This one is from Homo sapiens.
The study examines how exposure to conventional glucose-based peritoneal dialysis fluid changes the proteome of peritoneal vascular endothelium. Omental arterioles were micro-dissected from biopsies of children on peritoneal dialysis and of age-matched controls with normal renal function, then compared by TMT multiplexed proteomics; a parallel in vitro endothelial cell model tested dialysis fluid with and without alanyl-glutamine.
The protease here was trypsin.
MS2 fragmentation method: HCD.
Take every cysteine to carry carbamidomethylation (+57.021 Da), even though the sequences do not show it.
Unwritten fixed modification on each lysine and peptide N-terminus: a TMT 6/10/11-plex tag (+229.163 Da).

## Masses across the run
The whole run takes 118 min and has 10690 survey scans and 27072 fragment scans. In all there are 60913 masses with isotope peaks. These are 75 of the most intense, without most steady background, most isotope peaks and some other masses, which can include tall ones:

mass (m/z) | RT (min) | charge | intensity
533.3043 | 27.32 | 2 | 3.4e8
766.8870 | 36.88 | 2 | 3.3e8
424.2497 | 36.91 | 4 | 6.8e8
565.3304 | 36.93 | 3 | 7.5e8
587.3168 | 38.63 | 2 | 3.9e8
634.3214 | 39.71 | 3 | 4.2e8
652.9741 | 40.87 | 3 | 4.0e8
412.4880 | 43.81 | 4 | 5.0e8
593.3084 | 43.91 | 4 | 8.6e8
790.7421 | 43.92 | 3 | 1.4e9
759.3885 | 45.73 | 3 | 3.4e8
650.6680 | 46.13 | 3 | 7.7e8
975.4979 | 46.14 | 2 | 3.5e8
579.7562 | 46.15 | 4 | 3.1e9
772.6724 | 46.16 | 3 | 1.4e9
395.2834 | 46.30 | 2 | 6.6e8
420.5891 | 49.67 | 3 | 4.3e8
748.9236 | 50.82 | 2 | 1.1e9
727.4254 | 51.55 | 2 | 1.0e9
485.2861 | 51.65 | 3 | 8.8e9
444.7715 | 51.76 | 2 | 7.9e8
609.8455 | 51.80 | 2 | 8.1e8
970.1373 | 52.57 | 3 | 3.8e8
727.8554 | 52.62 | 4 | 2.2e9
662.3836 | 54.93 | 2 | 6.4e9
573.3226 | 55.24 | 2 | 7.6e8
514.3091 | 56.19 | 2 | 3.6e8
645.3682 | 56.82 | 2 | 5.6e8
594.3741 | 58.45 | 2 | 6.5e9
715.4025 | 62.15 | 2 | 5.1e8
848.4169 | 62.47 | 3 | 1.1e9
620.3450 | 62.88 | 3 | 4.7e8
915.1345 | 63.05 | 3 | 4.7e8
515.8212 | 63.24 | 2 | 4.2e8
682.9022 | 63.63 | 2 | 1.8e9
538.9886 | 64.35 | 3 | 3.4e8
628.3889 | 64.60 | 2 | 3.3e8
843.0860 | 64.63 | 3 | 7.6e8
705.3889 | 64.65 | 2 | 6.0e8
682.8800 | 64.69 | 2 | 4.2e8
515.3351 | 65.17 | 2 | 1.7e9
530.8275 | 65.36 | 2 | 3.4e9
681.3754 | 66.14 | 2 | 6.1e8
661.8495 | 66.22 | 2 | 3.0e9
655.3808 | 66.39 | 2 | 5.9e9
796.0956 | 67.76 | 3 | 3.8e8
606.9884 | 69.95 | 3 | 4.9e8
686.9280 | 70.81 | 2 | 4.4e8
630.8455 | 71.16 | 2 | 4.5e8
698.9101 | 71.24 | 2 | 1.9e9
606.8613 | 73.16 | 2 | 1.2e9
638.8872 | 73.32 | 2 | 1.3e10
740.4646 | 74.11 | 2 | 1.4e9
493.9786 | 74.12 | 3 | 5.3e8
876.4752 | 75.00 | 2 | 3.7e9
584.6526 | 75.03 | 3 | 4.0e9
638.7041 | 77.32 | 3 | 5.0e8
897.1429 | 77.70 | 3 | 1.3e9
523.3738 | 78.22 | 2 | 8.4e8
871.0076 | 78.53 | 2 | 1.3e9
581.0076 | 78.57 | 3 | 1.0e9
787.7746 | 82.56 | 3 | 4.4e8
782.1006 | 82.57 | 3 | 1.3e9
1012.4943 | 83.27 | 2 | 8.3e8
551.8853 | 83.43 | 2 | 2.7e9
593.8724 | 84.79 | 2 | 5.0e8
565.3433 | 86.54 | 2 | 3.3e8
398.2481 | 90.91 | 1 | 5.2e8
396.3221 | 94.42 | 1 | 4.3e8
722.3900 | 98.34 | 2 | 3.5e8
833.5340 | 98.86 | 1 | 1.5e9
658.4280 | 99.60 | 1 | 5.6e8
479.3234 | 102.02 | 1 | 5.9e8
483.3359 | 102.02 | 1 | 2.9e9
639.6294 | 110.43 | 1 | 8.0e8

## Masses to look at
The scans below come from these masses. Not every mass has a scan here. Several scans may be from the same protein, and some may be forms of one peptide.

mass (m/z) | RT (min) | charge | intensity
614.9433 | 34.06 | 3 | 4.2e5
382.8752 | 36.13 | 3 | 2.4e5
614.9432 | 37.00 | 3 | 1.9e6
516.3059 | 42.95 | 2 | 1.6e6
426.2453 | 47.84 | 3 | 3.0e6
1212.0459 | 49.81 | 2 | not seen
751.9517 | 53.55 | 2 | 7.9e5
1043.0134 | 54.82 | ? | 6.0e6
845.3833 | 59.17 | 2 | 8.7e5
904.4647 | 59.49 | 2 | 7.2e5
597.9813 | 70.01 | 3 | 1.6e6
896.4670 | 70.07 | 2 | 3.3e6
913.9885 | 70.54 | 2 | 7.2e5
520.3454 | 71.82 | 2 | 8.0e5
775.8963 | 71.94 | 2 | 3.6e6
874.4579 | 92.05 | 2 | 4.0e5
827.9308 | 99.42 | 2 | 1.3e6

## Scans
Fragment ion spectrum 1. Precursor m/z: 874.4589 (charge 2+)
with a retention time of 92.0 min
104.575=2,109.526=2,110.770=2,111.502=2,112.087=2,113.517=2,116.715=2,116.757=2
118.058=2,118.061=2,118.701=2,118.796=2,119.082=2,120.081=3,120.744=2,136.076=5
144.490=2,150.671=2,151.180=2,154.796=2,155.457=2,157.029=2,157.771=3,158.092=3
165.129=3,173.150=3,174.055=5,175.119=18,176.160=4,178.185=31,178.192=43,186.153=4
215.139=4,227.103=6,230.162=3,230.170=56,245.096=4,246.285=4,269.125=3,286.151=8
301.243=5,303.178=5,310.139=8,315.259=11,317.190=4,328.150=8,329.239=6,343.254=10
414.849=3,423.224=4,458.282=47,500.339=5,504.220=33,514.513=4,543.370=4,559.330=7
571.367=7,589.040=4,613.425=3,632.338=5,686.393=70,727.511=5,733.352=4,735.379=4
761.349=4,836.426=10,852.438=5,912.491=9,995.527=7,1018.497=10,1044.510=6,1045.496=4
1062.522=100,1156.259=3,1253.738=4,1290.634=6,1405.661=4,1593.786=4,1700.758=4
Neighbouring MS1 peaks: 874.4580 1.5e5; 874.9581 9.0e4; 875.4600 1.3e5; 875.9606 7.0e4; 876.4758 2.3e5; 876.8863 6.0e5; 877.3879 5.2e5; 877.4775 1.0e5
Ranking:
- LDIDPETITW(diox)QR - fairly high, 90%
Labelled peaks: 175.119 = y1, 303.178 = y2, 735.379 = y5, 836.426 = y6, 1062.522 = y8, 1290.634 = y10, 1405.661 = y11, 343.254 = b1, 458.282 = b2, 571.367 = b3, 686.393 = b4, 912.491 = b6, 158.092 = y1-17, 286.151 = y2-17, 504.220 = y3-17, 1044.510 = y8-18, 1045.496 = y8-17, 995.527 = b7-18, 315.259 = a1, 543.370 = a3, 215.139 = TI internal, 227.103 = PE internal, 310.139 = PET-18 internal, 328.150 = PET internal, 112.087 = R-17 immonium, 230.170 = intact tag

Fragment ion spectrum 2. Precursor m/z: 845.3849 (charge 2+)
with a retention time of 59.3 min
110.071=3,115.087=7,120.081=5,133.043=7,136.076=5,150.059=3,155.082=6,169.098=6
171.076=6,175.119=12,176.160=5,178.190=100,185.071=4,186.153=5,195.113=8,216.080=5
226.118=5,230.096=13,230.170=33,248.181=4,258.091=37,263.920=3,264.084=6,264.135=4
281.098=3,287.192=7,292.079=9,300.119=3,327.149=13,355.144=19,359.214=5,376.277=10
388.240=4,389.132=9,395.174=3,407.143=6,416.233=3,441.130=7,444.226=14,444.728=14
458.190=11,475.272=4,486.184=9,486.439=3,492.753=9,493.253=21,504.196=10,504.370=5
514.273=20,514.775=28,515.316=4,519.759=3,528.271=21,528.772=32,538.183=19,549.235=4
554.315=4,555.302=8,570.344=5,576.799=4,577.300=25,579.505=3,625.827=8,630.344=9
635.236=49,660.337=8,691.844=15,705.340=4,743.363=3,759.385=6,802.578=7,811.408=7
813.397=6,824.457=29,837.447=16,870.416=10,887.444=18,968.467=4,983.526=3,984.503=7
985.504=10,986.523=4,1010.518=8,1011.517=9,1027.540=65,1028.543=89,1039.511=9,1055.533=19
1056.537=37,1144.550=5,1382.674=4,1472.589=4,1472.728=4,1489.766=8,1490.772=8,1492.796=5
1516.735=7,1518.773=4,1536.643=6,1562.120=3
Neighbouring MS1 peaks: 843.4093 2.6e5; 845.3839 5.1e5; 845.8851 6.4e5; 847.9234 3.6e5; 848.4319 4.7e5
Ranking:
- ERDEAGPAPPCMM - high, 99%
Labelled peaks: 150.059 = y1, 281.098 = y2, 441.130 = y3, 538.183 = y4, 635.236 = y5, 359.214 = b1, 515.316 = b2, 630.344 = b3, 759.385 = b4, 887.444 = b6, 444.226 = b6^2, 984.503 = b7, 492.753 = b7^2, 1055.533 = b8, 528.271 = b8^2, 576.799 = b9^2, 705.340 = b11^2, 813.397 = b5-17, 870.416 = b6-17, 519.759 = b8-17^2, 1027.540 = a8, 133.043 = C(cam) immonium, 230.170 = intact tag, 444.728 = b6^2 13C

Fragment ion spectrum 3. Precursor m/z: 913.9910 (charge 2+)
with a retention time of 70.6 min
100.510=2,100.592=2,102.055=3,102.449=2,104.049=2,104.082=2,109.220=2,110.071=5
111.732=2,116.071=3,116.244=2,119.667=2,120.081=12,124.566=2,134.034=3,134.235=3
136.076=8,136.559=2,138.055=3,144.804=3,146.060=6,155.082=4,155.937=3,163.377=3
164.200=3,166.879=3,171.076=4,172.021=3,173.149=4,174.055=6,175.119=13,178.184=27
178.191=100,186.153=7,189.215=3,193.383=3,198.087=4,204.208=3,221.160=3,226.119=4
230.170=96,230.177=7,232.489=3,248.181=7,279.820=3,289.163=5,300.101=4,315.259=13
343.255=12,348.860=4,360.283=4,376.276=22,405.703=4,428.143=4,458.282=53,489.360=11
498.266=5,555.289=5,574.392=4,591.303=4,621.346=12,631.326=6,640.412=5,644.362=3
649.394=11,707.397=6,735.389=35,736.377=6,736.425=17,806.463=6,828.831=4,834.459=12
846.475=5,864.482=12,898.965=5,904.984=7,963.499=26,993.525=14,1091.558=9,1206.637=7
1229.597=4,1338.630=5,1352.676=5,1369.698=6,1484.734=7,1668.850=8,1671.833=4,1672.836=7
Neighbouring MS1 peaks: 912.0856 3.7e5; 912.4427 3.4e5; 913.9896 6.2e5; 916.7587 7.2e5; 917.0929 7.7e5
Ranking:
- IDYNVEQSCIK - high, 99%
Labelled peaks: 376.276 = y1, 489.360 = y2, 649.394 = y3, 736.425 = y4, 864.482 = y5, 993.525 = y6, 1206.637 = y8, 1369.698 = y9, 1484.734 = y10, 343.255 = b1, 458.282 = b2, 621.346 = b3, 735.389 = b4, 834.459 = b5, 963.499 = b6, 1091.558 = b7, 1338.630 = b9, 846.475 = y5-18, 1352.676 = y9-17, 315.259 = a1, 707.397 = a4, 806.463 = a5, 904.984 = parent-18^2, 102.055 = E immonium, 136.076 = Y immonium, 230.170 = intact tag

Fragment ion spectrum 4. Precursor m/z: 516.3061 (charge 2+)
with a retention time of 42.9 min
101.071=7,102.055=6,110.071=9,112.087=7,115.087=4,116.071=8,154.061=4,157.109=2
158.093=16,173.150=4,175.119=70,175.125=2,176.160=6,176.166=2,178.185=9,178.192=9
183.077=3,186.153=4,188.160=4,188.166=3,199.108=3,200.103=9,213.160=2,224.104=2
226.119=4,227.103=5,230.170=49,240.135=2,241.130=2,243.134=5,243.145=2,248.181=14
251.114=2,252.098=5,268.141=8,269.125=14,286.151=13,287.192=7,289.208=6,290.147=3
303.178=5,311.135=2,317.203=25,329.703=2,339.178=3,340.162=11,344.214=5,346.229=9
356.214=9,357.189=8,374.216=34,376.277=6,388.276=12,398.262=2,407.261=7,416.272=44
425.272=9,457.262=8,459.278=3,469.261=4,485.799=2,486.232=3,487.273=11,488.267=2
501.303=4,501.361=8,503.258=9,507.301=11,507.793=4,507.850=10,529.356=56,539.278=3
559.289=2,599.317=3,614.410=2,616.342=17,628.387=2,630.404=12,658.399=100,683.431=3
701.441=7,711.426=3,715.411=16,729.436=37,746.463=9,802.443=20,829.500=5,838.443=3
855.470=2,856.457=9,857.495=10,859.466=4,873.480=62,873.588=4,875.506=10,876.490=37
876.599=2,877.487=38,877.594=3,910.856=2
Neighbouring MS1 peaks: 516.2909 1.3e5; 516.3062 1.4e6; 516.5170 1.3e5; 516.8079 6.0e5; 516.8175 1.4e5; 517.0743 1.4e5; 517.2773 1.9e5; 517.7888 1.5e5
Ranking:
- SVLEAQR - high, 99%
Labelled peaks: 175.119 = y1, 303.178 = y2, 374.216 = y3, 503.258 = y4, 616.342 = y5, 715.411 = y6, 317.203 = b1, 416.272 = b2, 529.356 = b3, 658.399 = b4, 729.436 = b5, 857.495 = b6, 157.109 = y1-18, 158.093 = y1-17, 286.151 = y2-17, 357.189 = y3-17, 486.232 = y4-17, 599.317 = y5-17, 398.262 = b2-18, 711.426 = b5-18, 289.208 = a1, 388.276 = a2, 501.361 = a3, 630.404 = a4, 701.441 = a5, 829.500 = a6, 507.301 = parent-18^2, 507.793 = parent-17^2, 200.103 = AQ internal, 213.160 = VL internal, 243.134 = LE internal, 101.071 = Q immonium, 102.055 = E immonium, 112.087 = R-17 immonium, 230.170 = intact tag

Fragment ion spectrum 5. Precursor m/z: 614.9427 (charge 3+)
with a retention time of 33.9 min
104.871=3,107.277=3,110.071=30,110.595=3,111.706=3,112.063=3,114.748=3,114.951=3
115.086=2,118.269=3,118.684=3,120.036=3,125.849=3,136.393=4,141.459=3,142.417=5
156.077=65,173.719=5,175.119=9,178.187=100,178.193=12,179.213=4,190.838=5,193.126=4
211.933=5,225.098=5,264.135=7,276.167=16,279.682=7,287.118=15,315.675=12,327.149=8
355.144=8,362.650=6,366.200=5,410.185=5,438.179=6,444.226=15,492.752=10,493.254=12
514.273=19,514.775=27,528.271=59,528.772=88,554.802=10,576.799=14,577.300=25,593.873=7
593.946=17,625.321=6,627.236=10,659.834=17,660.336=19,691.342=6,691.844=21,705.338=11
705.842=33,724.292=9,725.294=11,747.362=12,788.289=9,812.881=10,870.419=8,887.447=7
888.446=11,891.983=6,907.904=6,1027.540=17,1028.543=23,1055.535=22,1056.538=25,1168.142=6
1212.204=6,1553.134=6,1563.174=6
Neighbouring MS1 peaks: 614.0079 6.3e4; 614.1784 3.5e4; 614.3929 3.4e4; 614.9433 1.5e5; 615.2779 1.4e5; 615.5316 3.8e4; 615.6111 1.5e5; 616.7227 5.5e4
Compared with scan 2, the neutral mass is about 153.05 Da heavier. The peaks in common include scan 2's b6, b6^2, b7^2, b8, b8^2, b9^2 and b11^2. Moved by the same mass: scan 2's y5 to 788.289 (y6 here).
Ranking:
- ERDEAGPAPPCM(ox)MH - fairly high, 95%
Labelled peaks: 156.077 = y1, 287.118 = y2, 788.289 = y6, 315.675 = b3^2, 887.447 = b6, 444.226 = b6^2, 492.752 = b7^2, 1055.535 = b8, 528.271 = b8^2, 576.799 = b9^2, 625.321 = b10^2, 705.338 = b11^2, 627.236 = y5-64, 724.292 = y6-64, 870.419 = b6-17, 1027.540 = a8, 355.144 = PPC internal, 110.071 = H immonium, 493.254 = b7^2 13C, 1056.538 = b8 13C

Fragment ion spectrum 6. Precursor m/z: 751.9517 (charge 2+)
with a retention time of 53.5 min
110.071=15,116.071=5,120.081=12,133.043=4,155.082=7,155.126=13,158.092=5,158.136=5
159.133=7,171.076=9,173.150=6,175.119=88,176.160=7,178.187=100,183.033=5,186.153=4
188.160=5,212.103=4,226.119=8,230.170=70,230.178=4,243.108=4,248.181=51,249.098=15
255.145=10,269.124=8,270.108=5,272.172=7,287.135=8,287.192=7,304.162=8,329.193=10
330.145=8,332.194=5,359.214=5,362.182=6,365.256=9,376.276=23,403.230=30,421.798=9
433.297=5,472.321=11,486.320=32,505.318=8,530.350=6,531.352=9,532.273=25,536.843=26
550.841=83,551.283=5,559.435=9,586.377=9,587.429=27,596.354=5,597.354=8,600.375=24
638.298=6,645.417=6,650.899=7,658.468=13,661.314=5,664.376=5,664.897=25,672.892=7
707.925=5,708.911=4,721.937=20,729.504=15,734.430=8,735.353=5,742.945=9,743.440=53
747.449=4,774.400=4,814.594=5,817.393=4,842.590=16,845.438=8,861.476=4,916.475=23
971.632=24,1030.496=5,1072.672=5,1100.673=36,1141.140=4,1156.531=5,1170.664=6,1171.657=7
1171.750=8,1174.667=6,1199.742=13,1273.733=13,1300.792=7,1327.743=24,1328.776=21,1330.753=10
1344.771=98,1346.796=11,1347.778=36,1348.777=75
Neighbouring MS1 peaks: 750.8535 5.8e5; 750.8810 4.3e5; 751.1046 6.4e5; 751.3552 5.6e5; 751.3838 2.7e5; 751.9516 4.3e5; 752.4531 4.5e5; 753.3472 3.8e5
Ranking:
- KAALEEVER - high, 99%
Labelled peaks: 175.119 = y1, 304.162 = y2, 403.230 = y3, 532.273 = y4, 661.314 = y5, 774.400 = y6, 845.438 = y7, 916.475 = y8, 587.429 = b1, 658.468 = b2, 729.504 = b3, 842.590 = b4, 421.798 = b4^2, 971.632 = b5, 486.320 = b5^2, 1100.673 = b6, 550.841 = b6^2, 1199.742 = b7, 600.375 = b7^2, 1328.776 = b8, 664.897 = b8^2, 158.092 = y1-17, 287.135 = y2-17, 559.435 = a1, 814.594 = a4, 1072.672 = a6, 1171.750 = a7, 1300.792 = a8, 742.945 = parent-18^2, 743.440 = parent-17^2, 230.170 = intact tag

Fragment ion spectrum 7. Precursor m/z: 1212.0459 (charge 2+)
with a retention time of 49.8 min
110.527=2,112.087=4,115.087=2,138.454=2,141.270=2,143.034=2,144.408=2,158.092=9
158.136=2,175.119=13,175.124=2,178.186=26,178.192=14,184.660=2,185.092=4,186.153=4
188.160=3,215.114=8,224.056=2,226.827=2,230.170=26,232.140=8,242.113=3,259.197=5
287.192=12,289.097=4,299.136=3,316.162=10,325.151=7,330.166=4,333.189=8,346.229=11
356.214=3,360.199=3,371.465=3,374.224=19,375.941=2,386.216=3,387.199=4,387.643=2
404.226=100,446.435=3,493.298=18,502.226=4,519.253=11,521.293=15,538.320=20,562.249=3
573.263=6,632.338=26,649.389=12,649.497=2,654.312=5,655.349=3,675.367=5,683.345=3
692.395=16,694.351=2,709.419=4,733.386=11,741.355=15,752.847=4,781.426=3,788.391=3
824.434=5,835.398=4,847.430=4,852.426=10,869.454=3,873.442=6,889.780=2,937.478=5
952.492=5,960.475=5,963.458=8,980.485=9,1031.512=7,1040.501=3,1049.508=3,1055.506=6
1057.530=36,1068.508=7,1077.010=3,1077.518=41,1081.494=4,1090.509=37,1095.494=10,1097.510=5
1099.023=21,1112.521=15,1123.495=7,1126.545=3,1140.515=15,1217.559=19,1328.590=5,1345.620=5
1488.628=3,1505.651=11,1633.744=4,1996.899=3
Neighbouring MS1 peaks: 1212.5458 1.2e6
Ranking: no reliable match

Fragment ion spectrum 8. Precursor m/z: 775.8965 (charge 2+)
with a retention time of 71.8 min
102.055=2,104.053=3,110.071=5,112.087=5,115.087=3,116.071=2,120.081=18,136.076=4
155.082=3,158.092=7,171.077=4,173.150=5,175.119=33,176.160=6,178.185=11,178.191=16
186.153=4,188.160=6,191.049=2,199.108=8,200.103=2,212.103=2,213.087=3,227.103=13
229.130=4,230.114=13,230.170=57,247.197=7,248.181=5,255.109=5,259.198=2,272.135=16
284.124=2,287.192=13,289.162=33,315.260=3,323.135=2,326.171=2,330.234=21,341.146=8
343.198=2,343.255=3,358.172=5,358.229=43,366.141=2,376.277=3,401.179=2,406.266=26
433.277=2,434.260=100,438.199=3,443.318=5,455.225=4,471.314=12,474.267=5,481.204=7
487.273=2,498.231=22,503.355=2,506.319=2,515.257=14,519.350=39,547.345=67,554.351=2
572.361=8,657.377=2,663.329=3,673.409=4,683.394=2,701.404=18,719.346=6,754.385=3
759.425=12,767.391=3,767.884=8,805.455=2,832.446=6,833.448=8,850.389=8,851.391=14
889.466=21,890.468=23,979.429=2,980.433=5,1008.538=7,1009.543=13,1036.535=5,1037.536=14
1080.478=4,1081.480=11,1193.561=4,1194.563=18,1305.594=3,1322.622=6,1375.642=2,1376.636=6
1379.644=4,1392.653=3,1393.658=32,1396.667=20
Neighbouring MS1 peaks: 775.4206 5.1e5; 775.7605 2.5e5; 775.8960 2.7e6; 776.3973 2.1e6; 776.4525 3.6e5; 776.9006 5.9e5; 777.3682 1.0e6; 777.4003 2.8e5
Ranking:
- QLTEMGFPENR - high, 99%
Labelled peaks: 175.119 = y1, 289.162 = y2, 515.257 = y4, 719.346 = y6, 850.389 = y7, 979.429 = y8, 1080.478 = y9, 1193.561 = y10, 358.229 = b1, 471.314 = b2, 572.361 = b3, 701.404 = b4, 832.446 = b5, 889.466 = b6, 1036.535 = b7, 158.092 = y1-17, 272.135 = y2-17, 401.179 = y3-17, 498.231 = y4-17, 554.351 = b3-18, 683.394 = b4-18, 330.234 = a1, 443.318 = a2, 673.409 = a4, 1008.538 = a7, 323.135 = PEN-18 internal, 341.146 = PEN internal, 102.055 = E immonium, 104.053 = M immonium, 112.087 = R-17 immonium, 120.081 = F immonium, 230.170 = intact tag, 890.468 = b6 13C

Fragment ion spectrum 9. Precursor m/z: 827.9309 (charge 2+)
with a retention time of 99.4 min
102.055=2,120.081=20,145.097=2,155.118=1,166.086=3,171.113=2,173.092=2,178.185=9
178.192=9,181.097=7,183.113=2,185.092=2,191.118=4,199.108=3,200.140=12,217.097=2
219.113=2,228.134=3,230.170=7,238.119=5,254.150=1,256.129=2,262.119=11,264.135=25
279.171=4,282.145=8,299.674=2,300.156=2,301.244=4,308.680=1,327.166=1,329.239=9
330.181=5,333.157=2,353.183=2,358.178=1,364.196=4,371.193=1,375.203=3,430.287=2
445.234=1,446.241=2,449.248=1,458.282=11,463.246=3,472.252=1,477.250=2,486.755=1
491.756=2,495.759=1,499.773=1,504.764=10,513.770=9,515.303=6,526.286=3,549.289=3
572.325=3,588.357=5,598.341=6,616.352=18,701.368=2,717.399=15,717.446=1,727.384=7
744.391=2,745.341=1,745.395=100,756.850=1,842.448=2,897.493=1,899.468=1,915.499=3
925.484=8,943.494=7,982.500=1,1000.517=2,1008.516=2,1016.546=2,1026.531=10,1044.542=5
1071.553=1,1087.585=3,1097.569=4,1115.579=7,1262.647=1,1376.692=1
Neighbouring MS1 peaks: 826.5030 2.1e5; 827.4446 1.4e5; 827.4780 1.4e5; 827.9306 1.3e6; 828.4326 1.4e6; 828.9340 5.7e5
Ranking:
- VEGTEPTTAFNLF - high, 99%
Labelled peaks: 166.086 = y1, 279.171 = y2, 329.239 = b1, 458.282 = b2, 515.303 = b3, 616.352 = b4, 745.395 = b5, 842.448 = b6, 943.494 = b7, 1044.542 = b8, 1115.579 = b9, 1262.647 = b10, 1376.692 = b11, 375.203 = y3-18, 598.341 = b4-18, 727.384 = b5-18, 925.484 = b7-18, 1026.531 = b8-18, 1097.569 = b9-18, 301.244 = a1, 430.287 = a2, 588.357 = a4, 717.399 = a5, 915.499 = a7, 1016.546 = a8, 1087.585 = a9, 145.097 = TA-28 internal, 171.113 = PT-28 internal, 173.092 = TA internal, 181.097 = PT-18 internal, 191.118 = AF-28 internal, 199.108 = PT internal, 200.140 = NL-28 internal, 219.113 = AF internal, 228.134 = NL internal, 262.119 = FN internal, 282.145 = PTT-18 internal, 300.156 = PTT internal, 333.157 = AFN internal, 371.193 = PTTA internal, 446.241 = AFNL internal, 102.055 = E immonium, 120.081 = F immonium, 230.170 = intact tag

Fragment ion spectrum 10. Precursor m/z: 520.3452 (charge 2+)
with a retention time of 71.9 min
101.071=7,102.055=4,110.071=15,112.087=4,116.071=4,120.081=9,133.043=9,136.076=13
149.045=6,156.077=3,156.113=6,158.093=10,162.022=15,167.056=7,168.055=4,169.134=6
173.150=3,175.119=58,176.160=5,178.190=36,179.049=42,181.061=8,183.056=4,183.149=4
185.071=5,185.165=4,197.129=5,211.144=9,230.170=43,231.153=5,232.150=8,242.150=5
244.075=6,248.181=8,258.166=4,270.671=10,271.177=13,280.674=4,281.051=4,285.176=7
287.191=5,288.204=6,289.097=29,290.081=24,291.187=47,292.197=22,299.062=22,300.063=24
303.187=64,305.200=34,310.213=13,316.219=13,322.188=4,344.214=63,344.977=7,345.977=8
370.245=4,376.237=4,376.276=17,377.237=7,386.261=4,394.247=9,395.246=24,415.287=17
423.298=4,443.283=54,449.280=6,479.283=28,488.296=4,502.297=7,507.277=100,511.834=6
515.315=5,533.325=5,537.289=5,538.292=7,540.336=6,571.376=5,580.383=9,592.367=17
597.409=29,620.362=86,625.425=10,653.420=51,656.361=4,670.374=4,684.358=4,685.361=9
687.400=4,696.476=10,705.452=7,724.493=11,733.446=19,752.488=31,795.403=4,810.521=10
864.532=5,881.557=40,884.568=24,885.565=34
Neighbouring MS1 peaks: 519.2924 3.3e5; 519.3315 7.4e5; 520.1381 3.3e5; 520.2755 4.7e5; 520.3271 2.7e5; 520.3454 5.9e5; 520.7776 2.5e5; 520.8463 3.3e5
Ranking:
- NVPLVIR - high, 99%
Labelled peaks: 175.119 = y1, 288.204 = y2, 597.409 = y5, 696.476 = y6, 344.214 = b1, 443.283 = b2, 540.336 = b3, 653.420 = b4, 752.488 = b5, 158.093 = y1-17, 271.177 = y2-17, 370.245 = y3-17, 580.383 = y5-17, 316.219 = a1, 415.287 = a2, 625.425 = a4, 724.493 = a5, 511.834 = parent-17^2, 310.213 = VPL internal, 423.298 = PLVI internal, 112.087 = R-17 immonium, 230.170 = intact tag

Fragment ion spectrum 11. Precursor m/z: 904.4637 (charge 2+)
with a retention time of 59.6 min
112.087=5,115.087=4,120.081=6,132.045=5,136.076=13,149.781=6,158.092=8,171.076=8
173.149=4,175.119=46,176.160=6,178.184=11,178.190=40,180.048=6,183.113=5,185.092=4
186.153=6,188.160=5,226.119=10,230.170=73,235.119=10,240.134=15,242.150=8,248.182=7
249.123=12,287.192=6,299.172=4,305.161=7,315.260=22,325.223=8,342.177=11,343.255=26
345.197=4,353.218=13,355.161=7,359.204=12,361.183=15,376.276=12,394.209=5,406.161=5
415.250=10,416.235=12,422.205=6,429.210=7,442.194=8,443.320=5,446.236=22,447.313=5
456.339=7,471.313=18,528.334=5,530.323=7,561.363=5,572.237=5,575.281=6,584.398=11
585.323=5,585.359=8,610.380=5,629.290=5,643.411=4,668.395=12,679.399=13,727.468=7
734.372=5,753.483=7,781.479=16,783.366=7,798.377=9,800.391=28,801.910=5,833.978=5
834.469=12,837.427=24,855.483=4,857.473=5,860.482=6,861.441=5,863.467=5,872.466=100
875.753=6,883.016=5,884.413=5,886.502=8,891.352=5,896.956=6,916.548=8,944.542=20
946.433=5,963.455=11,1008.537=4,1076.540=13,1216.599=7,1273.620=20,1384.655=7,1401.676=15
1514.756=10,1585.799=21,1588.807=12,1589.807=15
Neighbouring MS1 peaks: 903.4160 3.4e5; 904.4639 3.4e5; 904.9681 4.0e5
Ranking:
- LQGGM(ox)LYPQESPSR - high, 99%
Labelled peaks: 175.119 = y1, 359.204 = y3, 446.236 = y4, 575.281 = y5, 800.391 = y7, 963.455 = y8, 1076.540 = y9, 343.255 = b1, 471.313 = b2, 528.334 = b3, 585.359 = b4, 1008.537 = b7, 158.092 = y1-17, 342.177 = y3-17, 429.210 = y4-17, 783.366 = y7-17, 946.433 = y8-17, 1216.599 = y11-64, 1273.620 = y12-64, 1401.676 = y13-64, 668.395 = b5-64, 781.479 = b6-64, 944.542 = b7-64, 315.260 = a1, 443.320 = a2, 872.466 = parent-64^2, 355.161 = PQE internal, 442.194 = PQES internal, 112.087 = R-17 immonium, 136.076 = Y immonium, 230.170 = intact tag

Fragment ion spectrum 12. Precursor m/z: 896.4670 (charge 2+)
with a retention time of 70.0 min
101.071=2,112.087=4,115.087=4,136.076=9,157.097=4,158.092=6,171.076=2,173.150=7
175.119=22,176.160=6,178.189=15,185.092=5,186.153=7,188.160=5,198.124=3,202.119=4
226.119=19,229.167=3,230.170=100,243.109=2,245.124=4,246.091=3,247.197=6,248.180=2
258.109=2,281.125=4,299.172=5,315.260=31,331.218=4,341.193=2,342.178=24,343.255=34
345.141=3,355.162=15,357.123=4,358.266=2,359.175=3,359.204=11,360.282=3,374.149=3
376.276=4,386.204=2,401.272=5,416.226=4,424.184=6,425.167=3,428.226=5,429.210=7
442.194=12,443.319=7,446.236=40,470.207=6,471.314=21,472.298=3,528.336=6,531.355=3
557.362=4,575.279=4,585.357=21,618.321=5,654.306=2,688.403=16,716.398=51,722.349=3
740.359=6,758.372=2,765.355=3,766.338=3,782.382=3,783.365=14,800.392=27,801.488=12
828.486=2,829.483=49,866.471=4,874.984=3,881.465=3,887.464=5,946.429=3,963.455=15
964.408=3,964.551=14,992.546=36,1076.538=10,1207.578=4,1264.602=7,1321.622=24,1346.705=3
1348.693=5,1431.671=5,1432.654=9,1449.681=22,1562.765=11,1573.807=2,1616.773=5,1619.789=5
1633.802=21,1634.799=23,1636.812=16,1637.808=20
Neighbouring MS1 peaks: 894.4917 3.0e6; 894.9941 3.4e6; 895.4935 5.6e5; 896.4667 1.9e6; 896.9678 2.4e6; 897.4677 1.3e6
Relative to scan 11, the neutral mass is about 15.99 Da lighter. Recurring here: scan 11's b4, y1, y3, y4, y5, y7, y8 and y9. Shifted by that mass: scan 11's b7 to 992.546.
Ranking:
- LQGGMLYPQESPSR - high, 99%
Labelled peaks: 175.119 = y1, 359.204 = y3, 446.236 = y4, 575.279 = y5, 800.392 = y7, 963.455 = y8, 1076.538 = y9, 1207.578 = y10, 1264.602 = y11, 1321.622 = y12, 1449.681 = y13, 343.255 = b1, 471.314 = b2, 528.336 = b3, 585.357 = b4, 716.398 = b5, 829.483 = b6, 992.546 = b7, 1346.705 = b10, 158.092 = y1-17, 245.124 = y2-17, 341.193 = y3-18, 342.178 = y3-17, 428.226 = y4-18, 429.210 = y4-17, 782.382 = y7-18, 783.365 = y7-17, 946.429 = y8-17, 1431.671 = y13-18, 1432.654 = y13-17, 315.260 = a1, 443.319 = a2, 557.362 = a4, 688.403 = a5, 801.488 = a6, 964.551 = a7, 887.464 = parent-18^2, 157.097 = SP-28 internal, 185.092 = SP internal, 198.124 = PQ-28 internal, 226.119 = PQ internal, 243.109 = QGG internal, 246.091 = GGM internal, 258.109 = QE internal, 345.141 = QES internal, 355.162 = PQE internal, 359.175 = GGML internal, 374.149 = QGGM internal, 442.194 = PQES internal, 101.071 = Q immonium, 112.087 = R-17 immonium, 136.076 = Y immonium, 230.170 = intact tag

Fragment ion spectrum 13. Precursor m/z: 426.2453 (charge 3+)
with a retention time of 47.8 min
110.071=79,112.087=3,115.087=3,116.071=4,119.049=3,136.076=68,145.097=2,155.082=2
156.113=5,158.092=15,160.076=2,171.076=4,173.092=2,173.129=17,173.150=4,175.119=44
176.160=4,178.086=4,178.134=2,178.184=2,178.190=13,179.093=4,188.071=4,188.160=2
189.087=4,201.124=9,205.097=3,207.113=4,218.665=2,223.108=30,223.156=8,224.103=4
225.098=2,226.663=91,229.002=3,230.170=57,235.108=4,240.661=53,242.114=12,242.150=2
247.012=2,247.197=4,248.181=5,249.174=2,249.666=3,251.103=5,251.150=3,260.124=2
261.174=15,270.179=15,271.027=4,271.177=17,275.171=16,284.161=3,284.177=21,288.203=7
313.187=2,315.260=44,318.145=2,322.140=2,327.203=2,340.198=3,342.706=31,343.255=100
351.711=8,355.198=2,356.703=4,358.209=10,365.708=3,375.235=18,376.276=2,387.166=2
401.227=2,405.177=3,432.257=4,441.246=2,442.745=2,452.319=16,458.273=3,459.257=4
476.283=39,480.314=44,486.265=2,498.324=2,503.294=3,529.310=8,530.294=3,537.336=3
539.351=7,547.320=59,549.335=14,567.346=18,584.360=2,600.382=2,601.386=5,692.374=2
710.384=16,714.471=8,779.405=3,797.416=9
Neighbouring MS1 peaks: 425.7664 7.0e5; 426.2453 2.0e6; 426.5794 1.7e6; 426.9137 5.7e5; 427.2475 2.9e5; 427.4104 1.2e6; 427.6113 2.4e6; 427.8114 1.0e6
Ranking:
- LHSYATSIR - high, 99%
Labelled peaks: 175.119 = y1, 288.203 = y2, 375.235 = y3, 476.283 = y4, 547.320 = y5, 710.384 = y6, 797.416 = y7, 343.255 = b1, 480.314 = b2, 240.661 = b2^2, 567.346 = b3, 284.177 = b3^2, 365.708 = b4^2, 401.227 = b5^2, 158.092 = y1-17, 271.177 = y2-17, 358.209 = y3-17, 458.273 = y4-18, 459.257 = y4-17, 529.310 = y5-18, 530.294 = y5-17, 692.374 = y6-18, 779.405 = y7-18, 549.335 = b3-18, 275.171 = b3-18^2, 356.703 = b4-18^2, 442.745 = b6-18^2, 486.265 = b7-18^2, 315.260 = a1, 452.319 = a2, 539.351 = a3, 145.097 = AT-28 internal, 155.082 = AT-18 internal, 171.076 = TS-18 internal, 173.092 = AT internal, 173.129 = SI-28 internal, 189.087 = TS internal, 201.124 = SI internal, 207.113 = YA-28 internal, 223.108 = SY-28 internal, 225.098 = HS internal, 235.108 = YA internal, 242.114 = ATS-18 internal, 251.103 = SY internal, 260.124 = ATS internal, 322.140 = SYA internal, 110.071 = H immonium, 112.087 = R-17 immonium, 136.076 = Y immonium, 230.170 = intact tag

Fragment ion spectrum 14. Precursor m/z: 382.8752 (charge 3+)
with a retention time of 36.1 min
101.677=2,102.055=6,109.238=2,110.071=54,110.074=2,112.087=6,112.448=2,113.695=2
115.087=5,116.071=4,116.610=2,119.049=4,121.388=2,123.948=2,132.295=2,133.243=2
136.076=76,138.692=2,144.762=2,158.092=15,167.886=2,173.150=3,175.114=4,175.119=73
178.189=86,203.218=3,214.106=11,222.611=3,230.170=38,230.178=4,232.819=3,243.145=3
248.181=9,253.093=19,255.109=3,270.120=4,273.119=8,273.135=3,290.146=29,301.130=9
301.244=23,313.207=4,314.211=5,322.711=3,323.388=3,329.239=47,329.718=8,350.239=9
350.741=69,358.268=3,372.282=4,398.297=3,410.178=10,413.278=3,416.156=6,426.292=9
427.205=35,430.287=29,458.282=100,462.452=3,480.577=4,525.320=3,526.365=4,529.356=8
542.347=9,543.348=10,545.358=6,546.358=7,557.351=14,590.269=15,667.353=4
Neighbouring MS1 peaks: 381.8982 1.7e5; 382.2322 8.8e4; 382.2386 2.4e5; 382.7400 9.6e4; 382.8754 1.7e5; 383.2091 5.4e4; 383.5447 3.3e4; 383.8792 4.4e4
Ranking:
- VEVYHDR - fairly high, 95%
Labelled peaks: 175.119 = y1, 290.146 = y2, 427.205 = y3, 214.106 = y3^2, 590.269 = y4, 329.239 = b1, 458.282 = b2, 557.351 = b3, 158.092 = y1-17, 273.119 = y2-17, 410.178 = y3-17, 301.244 = a1, 430.287 = a2, 529.356 = a3, 253.093 = HD internal, 273.135 = YH-28 internal, 301.130 = YH internal, 416.156 = YHD internal, 102.055 = E immonium, 110.071 = H immonium, 112.087 = R-17 immonium, 136.076 = Y immonium, 230.170 = intact tag

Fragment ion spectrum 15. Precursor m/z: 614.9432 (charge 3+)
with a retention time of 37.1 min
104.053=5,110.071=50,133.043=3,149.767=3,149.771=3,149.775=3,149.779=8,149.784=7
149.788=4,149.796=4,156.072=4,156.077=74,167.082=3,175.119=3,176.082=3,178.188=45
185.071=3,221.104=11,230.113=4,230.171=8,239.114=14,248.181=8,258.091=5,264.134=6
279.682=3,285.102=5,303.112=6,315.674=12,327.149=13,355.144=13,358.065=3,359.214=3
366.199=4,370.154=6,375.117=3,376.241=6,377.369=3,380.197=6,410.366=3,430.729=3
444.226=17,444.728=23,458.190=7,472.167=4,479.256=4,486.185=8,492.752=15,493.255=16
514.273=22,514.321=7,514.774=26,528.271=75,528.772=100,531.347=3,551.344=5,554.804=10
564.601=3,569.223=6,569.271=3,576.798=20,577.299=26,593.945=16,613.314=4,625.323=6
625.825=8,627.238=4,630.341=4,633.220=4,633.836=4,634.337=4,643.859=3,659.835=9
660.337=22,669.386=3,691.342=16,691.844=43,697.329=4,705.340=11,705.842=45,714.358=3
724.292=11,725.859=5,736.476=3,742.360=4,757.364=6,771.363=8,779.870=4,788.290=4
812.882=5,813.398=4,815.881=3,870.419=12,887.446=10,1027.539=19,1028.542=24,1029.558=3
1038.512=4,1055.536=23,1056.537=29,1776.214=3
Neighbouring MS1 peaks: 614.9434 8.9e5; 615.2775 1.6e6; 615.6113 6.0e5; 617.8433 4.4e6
Same precursor as scan 5, but 3 min later. A modification may sit on another residue here, which would move the fragments between the two sites. Shared peaks include scan 5's b7^2, b8, b8^2, b9^2, b10^2, b11^2, y1 and y6.
Ranking:
- ERDEAGPAPPCMM(ox)H - high, 98%
Labelled peaks: 156.077 = y1, 303.112 = y2, 788.290 = y6, 359.214 = b1, 630.341 = b3, 315.674 = b3^2, 380.197 = b4^2, 887.446 = b6, 444.226 = b6^2, 492.752 = b7^2, 1055.536 = b8, 528.271 = b8^2, 576.798 = b9^2, 625.323 = b10^2, 705.340 = b11^2, 239.114 = y2-64, 285.102 = y2-18, 370.154 = y3-64, 627.238 = y5-64, 724.292 = y6-64, 613.314 = b3-17, 742.360 = b4-17, 813.398 = b5-17, 870.419 = b6-17, 1038.512 = b8-17, 1027.539 = a8, 355.144 = PPC internal, 486.185 = PPCM internal, 633.220 = PPCMM(ox) internal, 104.053 = M immonium, 110.071 = H immonium, 133.043 = C(cam) immonium, 230.171 = intact tag, 493.255 = b7^2 13C, 577.299 = b9^2 13C, 625.825 = b10^2 13C, 1028.542 = a8 13C, 1056.537 = b8 13C

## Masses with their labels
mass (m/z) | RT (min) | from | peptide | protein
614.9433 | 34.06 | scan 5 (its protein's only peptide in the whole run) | ERDEAGPAPPCM(ox)MH | TINAGL1 (rests on one peptide)
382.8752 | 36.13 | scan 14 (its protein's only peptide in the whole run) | VEVYHDR | SCARA5 (rests on one peptide)
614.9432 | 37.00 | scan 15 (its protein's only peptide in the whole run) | ERDEAGPAPPCMM(ox)H | TINAGL1 (rests on one peptide)
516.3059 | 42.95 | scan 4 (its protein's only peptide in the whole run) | SVLEAQR | TOLLIP (rests on one peptide)
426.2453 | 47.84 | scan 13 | LHSYATSIR | IDH3G
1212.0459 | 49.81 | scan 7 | unassigned | -
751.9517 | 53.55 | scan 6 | KAALEEVER | PLEC
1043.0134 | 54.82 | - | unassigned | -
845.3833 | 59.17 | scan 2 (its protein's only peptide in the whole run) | ERDEAGPAPPCMM | TINAGL1 (rests on one peptide)
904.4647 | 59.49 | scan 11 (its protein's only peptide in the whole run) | LQGGM(ox)LYPQESPSR | GUSB (rests on one peptide)
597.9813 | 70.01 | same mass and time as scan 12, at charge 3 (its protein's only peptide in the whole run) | LQGGMLYPQESPSR | GUSB (rests on one peptide)
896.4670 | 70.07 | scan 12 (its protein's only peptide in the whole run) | LQGGMLYPQESPSR | GUSB (rests on one peptide)
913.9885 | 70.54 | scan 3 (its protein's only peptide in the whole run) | IDYNVEQSCIK | STX16 (rests on one peptide)
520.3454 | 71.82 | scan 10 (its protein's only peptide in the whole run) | NVPLVIR | FAT1 (rests on one peptide)
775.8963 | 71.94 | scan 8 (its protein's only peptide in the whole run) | QLTEMGFPENR | UBAC1 (rests on one peptide)
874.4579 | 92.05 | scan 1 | LDIDPETITW(diox)QR | MTHFD1
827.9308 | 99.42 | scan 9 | VEGTEPTTAFNLF | NCL

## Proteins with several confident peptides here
- Scans 2, 5 and 15: 2 peptides of Tubulointerstitial nephritis antigen-like (TINAGL1, Q9GZM7). These scans cover residues 299-312 of its 467 residues.